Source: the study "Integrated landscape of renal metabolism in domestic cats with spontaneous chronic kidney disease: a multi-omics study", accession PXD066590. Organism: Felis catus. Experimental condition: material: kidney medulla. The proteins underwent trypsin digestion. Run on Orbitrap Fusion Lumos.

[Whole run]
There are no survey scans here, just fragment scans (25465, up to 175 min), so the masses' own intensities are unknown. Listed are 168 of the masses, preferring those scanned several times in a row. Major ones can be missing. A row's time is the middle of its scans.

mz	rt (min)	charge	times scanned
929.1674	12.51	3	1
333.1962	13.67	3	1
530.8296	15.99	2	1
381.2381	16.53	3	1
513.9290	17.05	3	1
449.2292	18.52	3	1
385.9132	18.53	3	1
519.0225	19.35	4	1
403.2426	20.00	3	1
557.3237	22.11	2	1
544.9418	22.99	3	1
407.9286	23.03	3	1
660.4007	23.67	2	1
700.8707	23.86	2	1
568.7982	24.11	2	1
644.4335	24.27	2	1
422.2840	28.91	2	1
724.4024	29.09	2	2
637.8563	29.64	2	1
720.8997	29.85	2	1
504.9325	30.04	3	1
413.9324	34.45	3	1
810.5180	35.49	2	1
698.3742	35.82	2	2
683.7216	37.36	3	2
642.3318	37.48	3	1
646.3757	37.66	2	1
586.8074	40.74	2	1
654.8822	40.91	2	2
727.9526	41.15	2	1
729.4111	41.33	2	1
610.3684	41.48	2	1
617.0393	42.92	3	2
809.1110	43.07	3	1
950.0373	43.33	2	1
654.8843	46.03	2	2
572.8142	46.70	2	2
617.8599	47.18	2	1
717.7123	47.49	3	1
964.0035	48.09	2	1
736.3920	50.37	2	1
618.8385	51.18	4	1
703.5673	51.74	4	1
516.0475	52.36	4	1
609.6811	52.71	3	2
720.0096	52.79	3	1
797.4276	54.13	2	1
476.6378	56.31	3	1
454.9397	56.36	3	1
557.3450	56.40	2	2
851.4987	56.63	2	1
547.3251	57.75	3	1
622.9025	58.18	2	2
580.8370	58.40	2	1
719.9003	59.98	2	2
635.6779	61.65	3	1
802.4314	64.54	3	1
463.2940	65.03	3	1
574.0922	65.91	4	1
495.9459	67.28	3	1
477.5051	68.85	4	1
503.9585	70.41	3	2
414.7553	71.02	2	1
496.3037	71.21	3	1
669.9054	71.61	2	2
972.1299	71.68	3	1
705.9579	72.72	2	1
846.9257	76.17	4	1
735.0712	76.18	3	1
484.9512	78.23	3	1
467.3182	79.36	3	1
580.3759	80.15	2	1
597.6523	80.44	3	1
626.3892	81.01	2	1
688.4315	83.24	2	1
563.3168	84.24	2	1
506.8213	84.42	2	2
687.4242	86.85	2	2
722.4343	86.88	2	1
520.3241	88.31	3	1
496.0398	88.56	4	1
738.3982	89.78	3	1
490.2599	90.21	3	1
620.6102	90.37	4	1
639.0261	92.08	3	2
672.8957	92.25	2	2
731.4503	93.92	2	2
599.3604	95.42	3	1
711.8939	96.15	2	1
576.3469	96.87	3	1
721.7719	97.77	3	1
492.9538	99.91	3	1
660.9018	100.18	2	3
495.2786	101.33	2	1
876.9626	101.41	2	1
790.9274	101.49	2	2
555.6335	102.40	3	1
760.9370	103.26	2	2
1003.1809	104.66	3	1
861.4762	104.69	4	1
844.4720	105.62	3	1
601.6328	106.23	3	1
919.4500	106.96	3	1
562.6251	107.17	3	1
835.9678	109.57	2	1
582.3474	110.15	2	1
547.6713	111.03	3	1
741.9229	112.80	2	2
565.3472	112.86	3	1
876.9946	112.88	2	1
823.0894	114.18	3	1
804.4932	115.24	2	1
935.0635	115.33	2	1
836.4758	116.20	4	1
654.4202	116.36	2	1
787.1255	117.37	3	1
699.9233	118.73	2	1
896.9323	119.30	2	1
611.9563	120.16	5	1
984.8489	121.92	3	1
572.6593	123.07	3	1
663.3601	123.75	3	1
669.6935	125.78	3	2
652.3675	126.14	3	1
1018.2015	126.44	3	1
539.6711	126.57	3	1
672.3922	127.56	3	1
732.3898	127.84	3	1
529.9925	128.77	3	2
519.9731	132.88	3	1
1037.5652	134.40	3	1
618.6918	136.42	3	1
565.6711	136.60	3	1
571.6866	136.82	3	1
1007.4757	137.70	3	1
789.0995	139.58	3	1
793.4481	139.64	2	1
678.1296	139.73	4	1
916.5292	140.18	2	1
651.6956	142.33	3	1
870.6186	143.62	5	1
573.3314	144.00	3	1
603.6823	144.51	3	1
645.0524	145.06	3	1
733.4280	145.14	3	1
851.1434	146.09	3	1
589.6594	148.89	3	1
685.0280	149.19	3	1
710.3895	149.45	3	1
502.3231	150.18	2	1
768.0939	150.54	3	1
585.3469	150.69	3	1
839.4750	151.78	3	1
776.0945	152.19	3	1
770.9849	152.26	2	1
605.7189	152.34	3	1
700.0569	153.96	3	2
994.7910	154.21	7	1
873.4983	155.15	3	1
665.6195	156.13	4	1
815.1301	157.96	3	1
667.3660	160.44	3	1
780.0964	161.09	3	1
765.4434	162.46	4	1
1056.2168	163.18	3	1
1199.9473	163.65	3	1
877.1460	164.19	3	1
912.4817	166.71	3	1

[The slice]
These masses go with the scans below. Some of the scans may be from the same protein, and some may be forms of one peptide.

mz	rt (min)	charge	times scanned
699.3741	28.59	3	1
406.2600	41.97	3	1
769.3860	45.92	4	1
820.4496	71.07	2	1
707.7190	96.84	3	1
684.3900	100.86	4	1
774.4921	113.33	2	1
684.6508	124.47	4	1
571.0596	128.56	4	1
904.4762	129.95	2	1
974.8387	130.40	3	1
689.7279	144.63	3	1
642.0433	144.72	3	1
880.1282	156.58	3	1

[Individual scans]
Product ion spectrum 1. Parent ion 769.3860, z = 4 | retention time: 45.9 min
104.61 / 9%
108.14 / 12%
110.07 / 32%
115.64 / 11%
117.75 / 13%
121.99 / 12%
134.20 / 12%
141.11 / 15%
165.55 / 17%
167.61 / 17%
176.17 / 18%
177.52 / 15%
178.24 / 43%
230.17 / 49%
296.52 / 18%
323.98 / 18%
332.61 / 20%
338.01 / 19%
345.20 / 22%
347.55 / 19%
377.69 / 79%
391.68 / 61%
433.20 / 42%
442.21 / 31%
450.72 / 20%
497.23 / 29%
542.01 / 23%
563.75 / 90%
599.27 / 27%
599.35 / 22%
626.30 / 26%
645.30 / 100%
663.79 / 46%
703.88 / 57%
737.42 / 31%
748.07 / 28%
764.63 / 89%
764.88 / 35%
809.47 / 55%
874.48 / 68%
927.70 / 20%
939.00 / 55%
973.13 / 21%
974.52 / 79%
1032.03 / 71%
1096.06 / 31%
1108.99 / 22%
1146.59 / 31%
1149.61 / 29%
Candidate sequences:
#1 [+229.1629]-DGQDHTQDAELVETRPAGDGTFQK[+229.1629] selected as M+1: 90%
Fragment matches: 645.30 b4 | 563.75 b8++ | 764.63 p-H2O++++ | 974.52 y16++ | 1032.03 y17++ | 874.48 y14++ | 391.68 b5++ | 703.88 y11++ | 939.00 y15++ | 809.47 y5 | 230.17 intact tag | 663.79 b10++ | 433.20 b6-H2O++ | 764.88 p-NH3++++ | 110.07 H immonium | 442.21 b6++ | 1096.06 y18++ | 1146.59 y19++ | 1149.61 y9 | 497.23 b7-H2O++ | 599.27 b9++ | 345.20 b1

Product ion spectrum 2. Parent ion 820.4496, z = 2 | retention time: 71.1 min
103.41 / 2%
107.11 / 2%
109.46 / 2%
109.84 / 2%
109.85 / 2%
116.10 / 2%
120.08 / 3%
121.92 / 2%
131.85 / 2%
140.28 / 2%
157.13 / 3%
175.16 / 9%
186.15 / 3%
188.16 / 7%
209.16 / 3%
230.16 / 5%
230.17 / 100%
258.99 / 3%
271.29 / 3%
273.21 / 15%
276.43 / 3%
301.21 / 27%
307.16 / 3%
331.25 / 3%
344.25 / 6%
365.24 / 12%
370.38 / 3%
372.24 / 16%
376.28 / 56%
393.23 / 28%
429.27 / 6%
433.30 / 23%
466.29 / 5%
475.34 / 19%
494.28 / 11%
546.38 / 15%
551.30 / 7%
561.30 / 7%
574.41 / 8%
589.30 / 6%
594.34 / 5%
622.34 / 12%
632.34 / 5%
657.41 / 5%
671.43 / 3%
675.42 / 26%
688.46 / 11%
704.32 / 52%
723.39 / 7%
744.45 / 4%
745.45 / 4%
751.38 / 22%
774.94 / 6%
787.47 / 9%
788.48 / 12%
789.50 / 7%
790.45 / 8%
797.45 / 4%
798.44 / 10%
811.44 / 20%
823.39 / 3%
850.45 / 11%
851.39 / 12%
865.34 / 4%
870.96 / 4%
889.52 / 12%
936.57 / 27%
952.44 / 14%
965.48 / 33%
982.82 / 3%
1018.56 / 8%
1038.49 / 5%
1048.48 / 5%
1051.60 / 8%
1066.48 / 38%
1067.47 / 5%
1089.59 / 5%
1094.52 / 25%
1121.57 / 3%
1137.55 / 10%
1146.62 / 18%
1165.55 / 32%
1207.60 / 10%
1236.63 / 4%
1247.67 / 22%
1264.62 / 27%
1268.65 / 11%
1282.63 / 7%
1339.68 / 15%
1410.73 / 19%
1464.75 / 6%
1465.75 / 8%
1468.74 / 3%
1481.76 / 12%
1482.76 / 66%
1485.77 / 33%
Candidate sequences:
#1 [+229.1629]-YTGAEVDELGK[+229.1629]: 99%
Fragment matches: 230.17 intact tag | 376.28 y1 | 965.48 b7 | 393.23 b1 | 1264.62 b10 | 675.42 y4 | 1094.52 b8 | 433.30 y2 | 1247.67 y10 | 751.38 b5 | 811.44 p-H2O++ | 1146.62 y9 | 546.38 y3 | 622.34 b4 | 365.24 a1 | 889.52 y6 | 850.45 b6 | 494.28 b2 | 1207.60 b9 | 790.45 y5 | 1018.56 y7 | 723.39 a5 | 551.30 b3 | 594.34 a4 | 466.29 a2 | 1089.59 y8 | 657.41 y4-H2O | 1236.63 a10

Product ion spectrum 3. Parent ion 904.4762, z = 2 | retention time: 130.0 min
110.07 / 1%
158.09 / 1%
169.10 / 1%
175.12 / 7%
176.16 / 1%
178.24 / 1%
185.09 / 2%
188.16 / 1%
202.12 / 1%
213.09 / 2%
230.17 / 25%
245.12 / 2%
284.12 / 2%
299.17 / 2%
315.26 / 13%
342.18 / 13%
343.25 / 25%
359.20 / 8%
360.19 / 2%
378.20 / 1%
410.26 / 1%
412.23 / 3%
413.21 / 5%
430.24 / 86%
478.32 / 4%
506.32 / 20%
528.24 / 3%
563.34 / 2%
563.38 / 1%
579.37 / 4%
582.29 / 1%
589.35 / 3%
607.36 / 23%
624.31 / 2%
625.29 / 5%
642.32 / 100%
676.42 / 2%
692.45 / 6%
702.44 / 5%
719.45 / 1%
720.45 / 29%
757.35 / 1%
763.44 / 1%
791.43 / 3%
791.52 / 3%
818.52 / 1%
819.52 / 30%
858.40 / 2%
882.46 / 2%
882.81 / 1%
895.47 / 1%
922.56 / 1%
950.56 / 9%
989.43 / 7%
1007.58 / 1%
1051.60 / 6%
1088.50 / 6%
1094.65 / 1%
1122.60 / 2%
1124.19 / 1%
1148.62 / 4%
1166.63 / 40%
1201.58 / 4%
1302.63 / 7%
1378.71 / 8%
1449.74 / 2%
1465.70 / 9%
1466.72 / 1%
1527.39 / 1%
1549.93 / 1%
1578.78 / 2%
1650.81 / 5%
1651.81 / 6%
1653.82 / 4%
Candidate sequences:
#1 [+229.1629]-LYTLVMTDPDAPSR: 99%
Fragment matches: 642.32 y6 | 430.24 y4 | 1166.63 b8 | 819.52 b5 | 720.45 b4 | 230.17 intact tag | 343.25 b1 | 607.36 b3 | 506.32 b2 | 315.26 a1 | 342.18 y3-NH3 | 1465.70 y13 | 950.56 b6 | 359.20 y3 | 1378.71 b10 | 1302.63 y12 | 175.12 y1 | 989.43 y9 | 692.45 a4 | 1051.60 b7 | 1088.50 y10 | 625.29 y6-NH3 | 413.21 y4-NH3 | 702.44 b4-H2O | 1201.58 y11 | 478.32 a2 | 579.37 a3 | 1148.62 b8-H2O | 412.23 y4-H2O | 791.52 a5 | 528.24 y5-NH3 | 589.35 b3-H2O | 185.09 internal PS | 624.31 y6-H2O | 213.09 internal DP | 245.12 y2-NH3 | 284.12 internal PDA | 360.19 internal YTL-H2O | 858.40 y8 | 1449.74 b11 | 922.56 a6 | 158.09 y1-NH3 | 895.47 p-H2O++ | 378.20 internal YTL | 757.35 y7 | 169.10 internal AP

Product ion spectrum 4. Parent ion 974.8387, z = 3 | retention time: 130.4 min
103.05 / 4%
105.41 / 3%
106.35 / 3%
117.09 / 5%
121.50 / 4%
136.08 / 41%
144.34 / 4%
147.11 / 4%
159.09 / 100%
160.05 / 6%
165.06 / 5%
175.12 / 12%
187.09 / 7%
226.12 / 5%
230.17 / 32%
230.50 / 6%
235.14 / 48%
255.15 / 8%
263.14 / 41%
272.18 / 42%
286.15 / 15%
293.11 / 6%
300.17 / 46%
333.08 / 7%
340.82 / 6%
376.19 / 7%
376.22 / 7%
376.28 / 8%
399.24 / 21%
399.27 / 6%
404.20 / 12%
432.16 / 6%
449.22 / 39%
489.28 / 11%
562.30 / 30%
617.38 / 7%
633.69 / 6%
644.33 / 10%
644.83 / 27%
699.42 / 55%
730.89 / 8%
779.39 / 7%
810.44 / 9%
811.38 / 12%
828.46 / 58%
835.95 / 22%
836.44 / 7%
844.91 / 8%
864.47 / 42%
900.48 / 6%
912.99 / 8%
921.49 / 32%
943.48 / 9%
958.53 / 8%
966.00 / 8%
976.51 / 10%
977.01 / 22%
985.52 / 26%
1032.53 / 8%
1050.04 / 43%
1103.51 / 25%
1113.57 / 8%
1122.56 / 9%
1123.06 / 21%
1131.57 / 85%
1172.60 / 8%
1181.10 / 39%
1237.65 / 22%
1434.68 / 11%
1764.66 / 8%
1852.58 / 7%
Candidate sequences:
#1 YVWLVYEQNGPLK[+229.1629]C[+57.0215]DEPILSNR: 99%
Fragment matches: 159.09 W immonium | 1131.57 y17++ | 828.46 y7 | 699.42 y6 | 235.14 a2 | 300.17 internal WL | 1050.04 y16++ | 272.18 internal WL-CO | 864.47 y13++ | 136.08 Y immonium | 263.14 b2 | 1181.10 y18++ | 449.22 b3 | 230.17 intact tag | 921.49 y14++ | 562.30 b4 | 985.52 y15++ | 1103.51 y9 | 1237.65 y19++ | 835.95 y12++ | 977.01 y15-NH3++ | 1123.06 y17-NH3++ | 399.24 internal VWL | 286.15 internal VW | 175.12 y1 | 489.28 y4 | 976.51 y15-H2O++ | 810.44 y7-H2O | 943.48 y8 | 1122.56 y17-H2O++ | 1172.60 y18-NH3++ | 730.89 y10++ | 376.19 y3 | 376.22 internal LVY | 293.11 internal YE

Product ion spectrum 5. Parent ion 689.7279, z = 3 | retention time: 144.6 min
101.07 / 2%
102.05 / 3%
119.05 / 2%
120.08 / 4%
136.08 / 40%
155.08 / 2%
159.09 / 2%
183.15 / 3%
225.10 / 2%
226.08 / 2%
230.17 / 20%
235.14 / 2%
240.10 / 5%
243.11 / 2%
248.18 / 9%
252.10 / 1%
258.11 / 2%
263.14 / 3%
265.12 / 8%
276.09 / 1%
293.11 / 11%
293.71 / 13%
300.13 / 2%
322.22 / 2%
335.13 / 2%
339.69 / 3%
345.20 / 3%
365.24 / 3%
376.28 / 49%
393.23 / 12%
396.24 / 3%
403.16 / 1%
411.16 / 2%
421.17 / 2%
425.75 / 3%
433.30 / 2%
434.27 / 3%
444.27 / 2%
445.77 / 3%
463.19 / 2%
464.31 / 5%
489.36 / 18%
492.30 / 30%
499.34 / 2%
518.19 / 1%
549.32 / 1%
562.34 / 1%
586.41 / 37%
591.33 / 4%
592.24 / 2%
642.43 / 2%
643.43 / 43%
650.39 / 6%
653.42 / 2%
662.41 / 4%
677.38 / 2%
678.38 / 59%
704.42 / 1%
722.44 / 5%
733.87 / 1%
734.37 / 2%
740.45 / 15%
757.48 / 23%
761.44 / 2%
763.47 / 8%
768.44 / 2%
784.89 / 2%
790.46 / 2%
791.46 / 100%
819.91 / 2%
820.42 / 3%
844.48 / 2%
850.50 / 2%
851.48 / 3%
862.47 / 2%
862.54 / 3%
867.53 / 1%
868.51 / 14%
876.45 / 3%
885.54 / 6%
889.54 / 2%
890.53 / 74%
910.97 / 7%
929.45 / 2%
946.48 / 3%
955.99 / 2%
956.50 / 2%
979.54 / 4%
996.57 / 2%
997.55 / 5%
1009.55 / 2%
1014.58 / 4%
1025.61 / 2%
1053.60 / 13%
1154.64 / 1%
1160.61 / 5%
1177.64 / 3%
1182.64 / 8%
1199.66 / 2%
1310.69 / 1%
Candidate sequences:
#1 [+229.1629]-YVWLVYEQNGPLK[+229.1629]: 99%
Fragment matches: 791.46 b4 | 890.53 b5 | 678.38 b3 | 376.28 y1 | 643.43 y4 | 136.08 Y immonium | 586.41 y3 | 492.30 b2 | 757.48 y5 | 230.17 intact tag | 489.36 y2 | 740.45 y5-NH3 | 868.51 y6-NH3 | 1053.60 b6 | 293.71 y3++ | 393.23 b1 | 293.11 internal YE | 265.12 internal YE-CO | 1182.64 b7 | 763.47 a4 | 650.39 a3 | 885.54 y6 | 997.55 y7-NH3 | 1160.61 y8-NH3 | 240.10 internal EQ-H2O | 464.31 a2 | 1014.58 y7 | 862.54 a5 | 365.24 a1 | 263.14 internal VY | 1177.64 y8 | 102.05 E immonium | 101.07 Q immonium | 421.17 internal YEQ | 155.08 internal GP | 243.11 internal QN | 235.14 internal VY-CO | 1025.61 a6 | 159.09 W immonium | 300.13 internal QNG | 322.22 y4++ | 258.11 internal EQ | 996.57 y7-H2O | 1310.69 b8 | 1154.64 a7 | 403.16 internal YEQ-H2O

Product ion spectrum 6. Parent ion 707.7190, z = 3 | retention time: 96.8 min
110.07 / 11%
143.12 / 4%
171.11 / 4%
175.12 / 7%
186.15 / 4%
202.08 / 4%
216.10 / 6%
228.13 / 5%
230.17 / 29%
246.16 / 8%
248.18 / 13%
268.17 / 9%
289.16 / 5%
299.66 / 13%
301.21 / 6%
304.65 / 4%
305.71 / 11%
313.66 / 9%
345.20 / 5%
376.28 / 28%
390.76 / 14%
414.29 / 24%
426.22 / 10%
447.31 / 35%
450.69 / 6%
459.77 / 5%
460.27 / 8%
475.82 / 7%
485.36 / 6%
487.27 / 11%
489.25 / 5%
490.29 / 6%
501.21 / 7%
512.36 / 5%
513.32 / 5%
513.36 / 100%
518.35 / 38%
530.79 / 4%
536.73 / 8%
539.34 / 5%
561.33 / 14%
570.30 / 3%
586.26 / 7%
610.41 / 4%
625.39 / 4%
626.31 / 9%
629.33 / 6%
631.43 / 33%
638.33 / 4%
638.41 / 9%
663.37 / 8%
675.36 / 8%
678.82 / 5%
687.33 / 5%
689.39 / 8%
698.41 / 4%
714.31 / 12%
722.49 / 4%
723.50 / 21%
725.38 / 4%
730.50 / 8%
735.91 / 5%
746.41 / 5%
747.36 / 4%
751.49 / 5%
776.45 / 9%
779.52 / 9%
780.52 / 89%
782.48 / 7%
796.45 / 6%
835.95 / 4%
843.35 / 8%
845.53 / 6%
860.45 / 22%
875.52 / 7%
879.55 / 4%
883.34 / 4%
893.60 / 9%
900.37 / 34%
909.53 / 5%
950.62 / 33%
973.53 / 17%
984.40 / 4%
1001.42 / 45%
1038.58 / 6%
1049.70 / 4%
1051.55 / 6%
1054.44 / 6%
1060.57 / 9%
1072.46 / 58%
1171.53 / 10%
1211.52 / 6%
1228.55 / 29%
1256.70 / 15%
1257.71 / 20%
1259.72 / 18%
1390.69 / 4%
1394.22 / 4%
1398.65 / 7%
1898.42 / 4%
Candidate sequences:
#1 [+229.1629]-ALVPLGIGVATGEQC[+57.0215]HNR: 99%
Fragment matches: 513.36 b3 | 780.52 b6 | 1072.46 y9 | 1001.42 y8 | 900.37 y7 | 950.62 b8 | 230.17 intact tag | 1228.55 y11 | 414.29 b2 | 723.50 b5 | 714.31 y5 | 110.07 H immonium | 1171.53 y10 | 426.22 y3 | 268.17 internal PLG | 893.60 b7 | 536.73 y9++ | 843.35 y6 | 586.26 y4 | 175.12 y1 | 501.21 y8++ | 1398.65 y13 | 450.69 y7++ | 1054.44 y9-H2O | 485.36 a3 | 1211.52 y11-NH3 | 301.21 b1 | 289.16 y2 | 228.13 internal GIG | 883.34 y7-NH3 | 171.11 internal LG | 984.40 y8-NH3 | 747.36 y14-H2O++ | 1049.70 b9 | 610.41 b4 | 143.12 internal LG-CO

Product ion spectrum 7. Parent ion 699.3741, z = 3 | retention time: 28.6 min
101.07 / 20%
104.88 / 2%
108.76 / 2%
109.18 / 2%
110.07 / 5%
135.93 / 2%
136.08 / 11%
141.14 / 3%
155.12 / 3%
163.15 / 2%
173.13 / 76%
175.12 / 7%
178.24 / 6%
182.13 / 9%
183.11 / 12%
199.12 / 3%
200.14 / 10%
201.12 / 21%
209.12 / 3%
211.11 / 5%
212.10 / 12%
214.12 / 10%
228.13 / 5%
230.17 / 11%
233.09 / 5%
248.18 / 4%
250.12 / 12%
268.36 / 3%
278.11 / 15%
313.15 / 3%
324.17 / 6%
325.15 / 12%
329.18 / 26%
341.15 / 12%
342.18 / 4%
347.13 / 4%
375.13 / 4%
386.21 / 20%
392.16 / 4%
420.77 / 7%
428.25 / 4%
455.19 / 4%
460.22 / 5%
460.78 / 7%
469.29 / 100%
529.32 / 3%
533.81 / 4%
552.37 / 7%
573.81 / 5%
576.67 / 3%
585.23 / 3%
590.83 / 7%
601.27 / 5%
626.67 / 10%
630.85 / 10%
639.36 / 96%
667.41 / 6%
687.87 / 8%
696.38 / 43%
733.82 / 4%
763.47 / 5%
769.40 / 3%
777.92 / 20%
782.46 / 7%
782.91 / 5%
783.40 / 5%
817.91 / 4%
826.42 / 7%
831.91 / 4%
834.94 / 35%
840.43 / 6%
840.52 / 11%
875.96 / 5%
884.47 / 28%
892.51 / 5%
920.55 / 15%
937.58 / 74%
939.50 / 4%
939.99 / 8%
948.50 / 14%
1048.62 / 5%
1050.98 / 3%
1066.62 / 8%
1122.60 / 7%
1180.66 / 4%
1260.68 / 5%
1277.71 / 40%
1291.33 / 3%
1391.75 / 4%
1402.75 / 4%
Candidate sequences:
#1 SIQVNYNPNEPPK[+229.1629]PNR: 99%
Fragment matches: 469.29 y6++ | 639.36 y9++ | 173.13 a2 | 937.58 y6 | 696.38 y10++ | 1277.71 y9 | 834.94 y12++ | 884.47 y13++ | 329.18 b3 | 201.12 b2 | 386.21 y3 | 777.92 y11++ | 101.07 Q immonium | 278.11 internal NY | 920.55 y6-NH3 | 948.50 y14++ | 183.11 b2-H2O | 341.15 internal PNE | 250.12 internal NY-CO | 212.10 internal NP | 840.52 y5 | 136.08 Y immonium | 230.17 intact tag | 200.14 internal QV-CO | 630.85 y9-NH3++ | 214.12 internal VN | 939.99 y14-NH3++ | 687.87 y10-NH3++ | 1066.62 y7 | 460.78 y6-NH3++ | 826.42 y12-NH3++ | 420.77 y5++ | 175.12 y1 | 590.83 y8++ | 552.37 internal PPK[+229.1629] | 892.51 internal PNEPPK[+229.1629] | 228.13 internal QV | 1260.68 y9-NH3 | 875.96 y13-NH3++ | 763.47 internal PPK[+229.1629]PN | 428.25 b4 | 1180.66 y8 | 1391.75 y10 | 533.81 y7++ | 455.19 internal NPNE | 392.16 internal NYN | 342.18 internal QVN | 939.50 y14-H2O++ | 769.40 y11-NH3++

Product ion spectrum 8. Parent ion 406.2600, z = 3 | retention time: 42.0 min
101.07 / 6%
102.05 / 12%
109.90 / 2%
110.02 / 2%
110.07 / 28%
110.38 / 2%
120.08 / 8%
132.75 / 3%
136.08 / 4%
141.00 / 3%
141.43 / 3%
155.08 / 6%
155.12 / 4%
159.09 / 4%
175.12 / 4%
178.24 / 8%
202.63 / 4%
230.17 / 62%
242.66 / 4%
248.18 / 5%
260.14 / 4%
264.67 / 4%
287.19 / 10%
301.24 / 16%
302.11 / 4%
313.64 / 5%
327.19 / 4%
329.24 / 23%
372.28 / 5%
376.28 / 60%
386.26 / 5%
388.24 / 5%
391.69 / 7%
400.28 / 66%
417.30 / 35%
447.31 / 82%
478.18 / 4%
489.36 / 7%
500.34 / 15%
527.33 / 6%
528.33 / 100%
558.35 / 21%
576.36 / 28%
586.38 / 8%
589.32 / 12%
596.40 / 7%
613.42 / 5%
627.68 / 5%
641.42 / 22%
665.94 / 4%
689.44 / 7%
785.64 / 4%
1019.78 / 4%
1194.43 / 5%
Candidate sequences:
#1 [+229.1629]-VAQLEAK[+229.1629]: 99%
Fragment matches: 528.33 b3 | 447.31 y2 | 400.28 b2 | 230.17 intact tag | 376.28 y1 | 576.36 y3 | 329.24 b1 | 641.42 b4 | 558.35 y3-H2O | 301.24 a1 | 500.34 a3 | 102.05 E immonium | 689.44 y4 | 101.07 Q immonium | 372.28 a2 | 613.42 a4

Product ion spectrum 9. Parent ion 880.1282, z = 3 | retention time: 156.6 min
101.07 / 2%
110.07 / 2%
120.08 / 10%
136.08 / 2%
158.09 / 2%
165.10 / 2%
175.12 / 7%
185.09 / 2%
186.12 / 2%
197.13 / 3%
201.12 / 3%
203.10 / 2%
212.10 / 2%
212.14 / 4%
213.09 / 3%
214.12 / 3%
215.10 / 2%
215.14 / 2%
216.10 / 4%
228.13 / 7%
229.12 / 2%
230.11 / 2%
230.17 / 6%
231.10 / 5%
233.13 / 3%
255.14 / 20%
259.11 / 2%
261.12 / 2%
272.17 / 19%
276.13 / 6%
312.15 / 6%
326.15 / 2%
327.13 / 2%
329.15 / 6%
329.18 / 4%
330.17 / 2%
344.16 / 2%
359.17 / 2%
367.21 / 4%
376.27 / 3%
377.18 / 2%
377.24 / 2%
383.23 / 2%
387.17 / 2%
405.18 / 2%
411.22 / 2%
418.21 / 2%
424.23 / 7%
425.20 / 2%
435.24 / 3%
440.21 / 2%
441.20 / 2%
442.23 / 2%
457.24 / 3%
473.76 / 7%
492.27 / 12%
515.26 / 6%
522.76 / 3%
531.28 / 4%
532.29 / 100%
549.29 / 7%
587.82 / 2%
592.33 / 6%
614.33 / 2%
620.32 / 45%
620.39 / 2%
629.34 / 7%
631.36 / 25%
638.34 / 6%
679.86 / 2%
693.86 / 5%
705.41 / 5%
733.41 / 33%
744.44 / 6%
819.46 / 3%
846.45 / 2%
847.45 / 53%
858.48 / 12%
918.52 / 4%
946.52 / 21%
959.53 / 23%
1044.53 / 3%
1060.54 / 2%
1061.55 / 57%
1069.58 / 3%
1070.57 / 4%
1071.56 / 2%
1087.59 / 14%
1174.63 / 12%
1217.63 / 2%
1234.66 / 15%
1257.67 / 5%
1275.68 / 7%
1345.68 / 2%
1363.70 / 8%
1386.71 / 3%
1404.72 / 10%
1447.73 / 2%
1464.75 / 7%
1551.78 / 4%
Candidate sequences:
#1 [+229.1629]-FDGALNVDLTEFQTNLVPYPR: 99%
Fragment matches: 532.29 y4 | 1061.55 b8 | 847.45 b6 | 620.32 b4 | 733.41 b5 | 631.36 y5 | 959.53 y8 | 946.52 b7 | 255.14 y2-NH3 | 272.17 y2 | 1234.66 y10 | 1087.59 y9 | 1174.63 b9 | 492.27 b2 | 858.48 y7 | 1404.72 b11 | 120.08 F immonium | 1363.70 y11 | 1464.75 y12 | 1275.68 b10 | 549.29 b3 | 175.12 y1 | 228.13 internal LN | 276.13 internal FQ | 230.17 intact tag | 515.26 y4-NH3 | 592.33 a4 | 744.44 y6 | 312.15 internal DLT-H2O | 329.15 internal NVD | 705.41 a5 | 1257.67 b10-H2O | 231.10 internal TE | 329.18 internal TNL | 531.28 b3-H2O | 1070.57 y9-NH3 | 216.10 internal TN | 918.52 a7 | 1551.78 b12 | 819.46 a6 | 1044.53 b8-NH3 | 213.09 internal TE-H2O | 233.13 internal PY-CO | 214.12 internal NV | 197.13 internal VP | 435.24 y3 | 1069.58 y9-H2O | 201.12 internal DL-CO | 1386.71 b11-H2O | 457.24 internal QTNL | 261.12 internal PY | 377.24 b1 | 330.17 internal DLT | 326.15 internal QTN-H2O | 186.12 internal NV-CO | 230.11 internal QT | 1345.68 y11-H2O | 387.17 internal EFQ-H2O | 212.10 internal QT-H2O | 1217.63 y10-NH3 | 377.18 internal FQT | 418.21 y3-NH3 | 203.10 internal TE-CO | 136.08 Y immonium | 229.12 internal DL | 215.14 internal LT | 359.17 internal FQT-H2O | 344.16 internal QTN | 442.23 internal LNVD | 158.09 y1-NH3 | 215.10 internal VD | 614.33 y5-NH3 | 101.07 Q immonium | 405.18 internal EFQ | 1447.73 y12-NH3

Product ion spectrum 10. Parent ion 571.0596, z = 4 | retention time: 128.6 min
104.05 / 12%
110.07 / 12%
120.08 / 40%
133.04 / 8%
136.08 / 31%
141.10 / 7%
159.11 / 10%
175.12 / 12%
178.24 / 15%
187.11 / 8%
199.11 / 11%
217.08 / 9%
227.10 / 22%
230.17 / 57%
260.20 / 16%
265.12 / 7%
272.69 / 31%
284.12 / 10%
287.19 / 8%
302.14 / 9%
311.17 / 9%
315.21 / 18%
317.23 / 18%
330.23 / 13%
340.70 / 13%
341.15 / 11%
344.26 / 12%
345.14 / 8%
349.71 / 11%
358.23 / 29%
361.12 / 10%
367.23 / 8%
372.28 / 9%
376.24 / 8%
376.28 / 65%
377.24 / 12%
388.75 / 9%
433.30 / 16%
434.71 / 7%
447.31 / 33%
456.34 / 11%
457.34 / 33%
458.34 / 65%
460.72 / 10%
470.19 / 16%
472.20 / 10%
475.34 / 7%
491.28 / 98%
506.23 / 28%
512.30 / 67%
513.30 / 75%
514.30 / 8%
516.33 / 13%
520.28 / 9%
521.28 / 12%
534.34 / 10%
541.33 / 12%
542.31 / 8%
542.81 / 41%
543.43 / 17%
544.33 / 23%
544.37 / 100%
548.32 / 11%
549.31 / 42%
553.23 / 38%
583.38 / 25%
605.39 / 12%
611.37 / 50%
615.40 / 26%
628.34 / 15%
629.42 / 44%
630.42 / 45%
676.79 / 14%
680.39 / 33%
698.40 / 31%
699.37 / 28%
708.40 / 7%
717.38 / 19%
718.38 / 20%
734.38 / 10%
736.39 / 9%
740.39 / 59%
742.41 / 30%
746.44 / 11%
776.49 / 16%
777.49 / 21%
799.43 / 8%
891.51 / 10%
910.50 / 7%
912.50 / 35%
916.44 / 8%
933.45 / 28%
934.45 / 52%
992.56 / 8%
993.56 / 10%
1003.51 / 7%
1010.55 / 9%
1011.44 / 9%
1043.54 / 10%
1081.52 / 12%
Candidate sequences:
#1 [+229.1629]-GAPGVSVDMNITYMAPAK[+229.1629] selected as M+1: 99%
Fragment matches: 544.37 y3 | 512.30 b4 | 376.28 y1 | 230.17 intact tag | 611.37 b5 | 912.50 b8 | 680.39 b6-H2O | 447.31 y2 | 272.69 y3++ | 698.40 b6 | 136.08 Y immonium | 358.23 b2 | 615.40 y4 | 583.38 a5 | 330.23 a2 | 104.05 M immonium | 746.44 y5 | 284.12 internal SVD-H2O | 361.12 internal DMN | 1043.54 b9 | 1010.55 y7 | 302.14 internal SVD | 287.19 b1

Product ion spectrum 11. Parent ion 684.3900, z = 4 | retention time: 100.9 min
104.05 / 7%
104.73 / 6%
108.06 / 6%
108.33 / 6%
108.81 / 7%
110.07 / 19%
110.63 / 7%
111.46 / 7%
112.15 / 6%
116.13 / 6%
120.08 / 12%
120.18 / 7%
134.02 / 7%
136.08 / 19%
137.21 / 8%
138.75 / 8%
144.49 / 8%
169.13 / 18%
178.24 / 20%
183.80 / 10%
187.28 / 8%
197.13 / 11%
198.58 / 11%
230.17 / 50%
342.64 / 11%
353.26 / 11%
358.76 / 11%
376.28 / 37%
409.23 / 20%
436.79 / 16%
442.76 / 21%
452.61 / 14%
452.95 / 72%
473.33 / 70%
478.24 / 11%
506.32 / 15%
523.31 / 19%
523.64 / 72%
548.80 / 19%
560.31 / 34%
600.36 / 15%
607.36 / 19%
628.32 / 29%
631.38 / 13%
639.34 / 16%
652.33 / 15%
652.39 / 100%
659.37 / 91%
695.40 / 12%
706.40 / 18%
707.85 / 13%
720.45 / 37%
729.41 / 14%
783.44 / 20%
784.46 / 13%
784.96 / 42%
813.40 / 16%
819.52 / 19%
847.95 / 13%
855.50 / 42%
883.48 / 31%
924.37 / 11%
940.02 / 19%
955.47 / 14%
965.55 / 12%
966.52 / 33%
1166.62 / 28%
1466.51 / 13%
Relative to scan 3, the neutral mass is about 926.59 Da heavier. Shared peaks include that scan's b2, b3, b4, b5 and b8.
Candidate sequences:
#1 [+229.1629]-LYTLVMTDPDAPSRK[+229.1629]DPK[+229.1629]: 90%
Fragment matches: 452.95 y8+++ | 523.64 y10+++ | 473.33 y2 | 230.17 intact tag | 784.96 y10++ | 720.45 b4 | 376.28 y1 | 1166.62 b8 | 136.08 Y immonium | 607.36 b3 | 819.52 b5 | 639.34 y13+++ | 506.32 b2 | 104.05 M immonium

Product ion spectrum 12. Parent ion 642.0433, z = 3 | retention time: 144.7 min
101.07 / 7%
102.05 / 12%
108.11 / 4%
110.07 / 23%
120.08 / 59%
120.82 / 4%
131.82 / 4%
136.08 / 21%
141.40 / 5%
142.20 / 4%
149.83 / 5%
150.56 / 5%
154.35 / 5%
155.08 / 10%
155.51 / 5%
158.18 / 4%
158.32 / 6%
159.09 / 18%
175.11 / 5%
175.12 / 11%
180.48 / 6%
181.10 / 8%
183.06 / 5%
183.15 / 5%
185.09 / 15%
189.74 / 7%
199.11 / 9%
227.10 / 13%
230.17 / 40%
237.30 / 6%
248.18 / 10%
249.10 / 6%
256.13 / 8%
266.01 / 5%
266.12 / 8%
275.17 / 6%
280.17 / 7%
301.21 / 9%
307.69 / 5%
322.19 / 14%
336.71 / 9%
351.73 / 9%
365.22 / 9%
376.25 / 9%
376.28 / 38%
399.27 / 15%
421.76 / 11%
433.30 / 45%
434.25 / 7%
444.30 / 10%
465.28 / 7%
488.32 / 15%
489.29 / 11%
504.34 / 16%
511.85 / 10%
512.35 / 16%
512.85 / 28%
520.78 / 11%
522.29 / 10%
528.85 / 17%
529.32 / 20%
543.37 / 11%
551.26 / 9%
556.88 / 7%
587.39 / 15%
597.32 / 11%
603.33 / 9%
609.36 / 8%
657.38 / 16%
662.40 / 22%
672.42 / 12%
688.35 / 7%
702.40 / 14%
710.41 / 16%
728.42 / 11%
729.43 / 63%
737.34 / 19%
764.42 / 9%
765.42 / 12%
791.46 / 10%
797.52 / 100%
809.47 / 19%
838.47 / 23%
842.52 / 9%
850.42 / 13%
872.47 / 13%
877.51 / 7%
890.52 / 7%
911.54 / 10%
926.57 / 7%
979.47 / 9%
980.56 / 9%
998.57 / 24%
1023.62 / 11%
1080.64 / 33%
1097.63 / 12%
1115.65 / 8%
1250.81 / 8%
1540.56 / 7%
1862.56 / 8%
Candidate sequences:
#1 [+229.1629]-TIVEGISSVFGTAGK[+229.1629]: 99%
Fragment matches: 729.43 b5 | 120.08 F immonium | 433.30 y2 | 230.17 intact tag | 376.28 y1 | 998.57 b8-H2O | 662.40 y5 | 809.47 y6 | 504.34 y3 | 672.42 b4 | 1097.63 b9-H2O | 102.05 E immonium | 543.37 b3 | 489.29 y8-H2O++ | 911.54 b7-H2O | 444.30 b2 | 791.46 y6-H2O | 842.52 b6 | 1115.65 b9

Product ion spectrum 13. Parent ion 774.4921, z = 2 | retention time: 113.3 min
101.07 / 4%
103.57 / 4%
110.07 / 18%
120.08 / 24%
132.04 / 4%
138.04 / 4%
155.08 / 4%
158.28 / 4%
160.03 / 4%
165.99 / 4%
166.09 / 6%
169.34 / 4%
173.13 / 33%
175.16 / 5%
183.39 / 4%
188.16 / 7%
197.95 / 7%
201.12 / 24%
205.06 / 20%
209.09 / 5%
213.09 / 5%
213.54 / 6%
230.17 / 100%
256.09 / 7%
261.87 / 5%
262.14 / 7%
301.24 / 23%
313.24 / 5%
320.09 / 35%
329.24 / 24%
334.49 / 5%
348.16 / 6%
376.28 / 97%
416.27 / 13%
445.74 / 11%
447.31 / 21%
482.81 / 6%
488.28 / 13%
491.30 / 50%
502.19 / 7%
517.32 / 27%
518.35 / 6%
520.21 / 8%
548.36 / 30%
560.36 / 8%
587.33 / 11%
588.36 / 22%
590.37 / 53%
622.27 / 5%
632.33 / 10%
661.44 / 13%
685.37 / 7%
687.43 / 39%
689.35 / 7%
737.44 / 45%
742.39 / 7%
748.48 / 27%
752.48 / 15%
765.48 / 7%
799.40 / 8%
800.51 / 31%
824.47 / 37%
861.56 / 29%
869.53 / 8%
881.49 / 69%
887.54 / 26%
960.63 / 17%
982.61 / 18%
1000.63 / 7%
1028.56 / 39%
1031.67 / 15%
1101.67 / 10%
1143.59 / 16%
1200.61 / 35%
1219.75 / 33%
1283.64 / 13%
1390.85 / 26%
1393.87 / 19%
Candidate sequences:
#1 [+229.1629]-VSTAVLSITAK[+229.1629]: 99%
Fragment matches: 230.17 intact tag | 376.28 y1 | 687.43 b5 | 1219.75 y10 | 800.51 b6 | 548.36 y3 | 861.56 y6 | 517.32 b3 | 748.48 y5 | 887.54 b7 | 329.24 b1 | 301.24 a1 | 588.36 b4 | 447.31 y2 | 982.61 b8-H2O | 960.63 y7 | 1031.67 y8 | 416.27 b2 | 661.44 y4 | 1101.67 b9 | 869.53 b7-H2O | 560.36 a4 | 765.48 p-H2O++ | 1000.63 b8

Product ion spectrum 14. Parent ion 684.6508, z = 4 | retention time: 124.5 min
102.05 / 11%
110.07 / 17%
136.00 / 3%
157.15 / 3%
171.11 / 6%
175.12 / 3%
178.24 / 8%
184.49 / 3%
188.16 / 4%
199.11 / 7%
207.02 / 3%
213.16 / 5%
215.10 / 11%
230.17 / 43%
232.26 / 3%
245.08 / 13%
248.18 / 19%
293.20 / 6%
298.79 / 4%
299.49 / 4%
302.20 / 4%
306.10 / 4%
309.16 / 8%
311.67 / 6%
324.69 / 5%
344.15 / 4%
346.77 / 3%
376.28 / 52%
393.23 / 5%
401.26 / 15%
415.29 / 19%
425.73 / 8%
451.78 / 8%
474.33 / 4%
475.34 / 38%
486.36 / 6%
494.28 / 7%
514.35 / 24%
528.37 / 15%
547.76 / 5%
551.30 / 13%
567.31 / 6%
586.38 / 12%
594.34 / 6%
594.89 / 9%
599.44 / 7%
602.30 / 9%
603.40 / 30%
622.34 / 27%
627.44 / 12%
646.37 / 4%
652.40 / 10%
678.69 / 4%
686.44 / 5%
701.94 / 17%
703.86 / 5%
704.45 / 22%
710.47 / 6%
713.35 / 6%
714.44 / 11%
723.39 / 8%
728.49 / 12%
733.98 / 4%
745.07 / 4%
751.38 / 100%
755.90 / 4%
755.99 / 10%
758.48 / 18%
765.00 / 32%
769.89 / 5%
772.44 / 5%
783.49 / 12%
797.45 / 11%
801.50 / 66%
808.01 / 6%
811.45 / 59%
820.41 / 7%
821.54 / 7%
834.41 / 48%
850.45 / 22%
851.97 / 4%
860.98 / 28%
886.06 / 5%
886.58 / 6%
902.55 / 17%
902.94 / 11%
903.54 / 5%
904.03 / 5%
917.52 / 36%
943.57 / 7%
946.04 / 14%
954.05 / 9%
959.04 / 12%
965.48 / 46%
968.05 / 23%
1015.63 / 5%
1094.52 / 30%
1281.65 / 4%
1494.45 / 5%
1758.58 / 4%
Relative to scan 2, the neutral mass is about 1095.69 Da heavier. Shared peaks include that scan's b2, b3, b4, b5, b6, b7, b8 and y1.
Candidate sequences:
#1 [+229.1629]-YTGAEVDELGK[+229.1629]VLTPTQVK[+229.1629]: 99%
Fragment matches: 751.38 b5 | 801.50 y5 | 811.45 b11++ | 376.28 y1 | 965.48 b7 | 230.17 intact tag | 475.34 y2 | 917.52 b13++ | 765.00 y10++ | 603.40 y3 | 1094.52 b8 | 860.98 b12++ | 622.34 b4 | 514.35 internal GK[+229.1629]V | 968.05 b14++ | 850.45 b6 | 704.45 y4 | 415.29 internal GK[+229.1629] | 902.55 y6 | 401.26 y5++ | 528.37 internal LGK[+229.1629] | 245.08 internal DE | 551.30 b3 | 627.44 internal LGK[+229.1629]V | 959.04 b14-H2O++ | 586.38 y3-NH3 | 783.49 y5-H2O | 215.10 internal VD | 102.05 E immonium | 755.99 y10-H2O++ | 723.39 a5 | 451.78 y6++ | 821.54 y11++ | 199.11 internal TP | 494.28 b2 | 943.57 y13++ | 171.11 internal LG | 594.34 a4 | 686.44 y4-H2O | 886.06 y12++ | 1015.63 y7 | 213.16 internal VL | 393.23 b1 | 851.97 b12-H2O++ | 344.15 internal EVD | 302.20 y3++

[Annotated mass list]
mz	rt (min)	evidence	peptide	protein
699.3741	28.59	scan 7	SIQVNYNPNEPPK[+229.1629]PNR	FGG
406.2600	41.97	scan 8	[+229.1629]-VAQLEAK[+229.1629]	FGG
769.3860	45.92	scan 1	[+229.1629]-DGQDHTQDAELVETRPAGDGTFQK[+229.1629] selected as M+1	FLA-E
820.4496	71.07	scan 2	[+229.1629]-YTGAEVDELGK[+229.1629]	PEBP1
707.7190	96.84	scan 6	[+229.1629]-ALVPLGIGVATGEQC[+57.0215]HNR	ENOSF1
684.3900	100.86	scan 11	[+229.1629]-LYTLVMTDPDAPSRK[+229.1629]DPK[+229.1629]	PEBP1
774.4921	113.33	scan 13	[+229.1629]-VSTAVLSITAK[+229.1629]	PSMD1
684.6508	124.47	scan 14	[+229.1629]-YTGAEVDELGK[+229.1629]VLTPTQVK[+229.1629]	PEBP1
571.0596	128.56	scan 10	[+229.1629]-GAPGVSVDMNITYMAPAK[+229.1629] selected as M+1	ACOT13
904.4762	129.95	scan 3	[+229.1629]-LYTLVMTDPDAPSR	PEBP1
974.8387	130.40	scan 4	YVWLVYEQNGPLK[+229.1629]C[+57.0215]DEPILSNR	PEBP1
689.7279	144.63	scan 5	[+229.1629]-YVWLVYEQNGPLK[+229.1629]	PEBP1
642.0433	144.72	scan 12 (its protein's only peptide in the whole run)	[+229.1629]-TIVEGISSVFGTAGK[+229.1629]	CYP39A1 (rests on one peptide)
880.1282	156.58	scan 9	[+229.1629]-FDGALNVDLTEFQTNLVPYPR	Tubulin alpha 1c (A0ABI7ZID2)

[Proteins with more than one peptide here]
- Scans 2, 3, 4, 5, 11 and 14: 6 peptides of Phosphatidylethanolamine-binding protein 1 (PEBP1, A0ABI7Z938). These scans cover residues 72-90, 106-123 and 163-184 of its 230 residues.
- Scans 7 and 8: 2 peptides of Fibrinogen C-terminal domain-containing protein (FGG, A0ABI7YZQ5). These scans cover residues 89-104 and 154-160 of its 448 residues.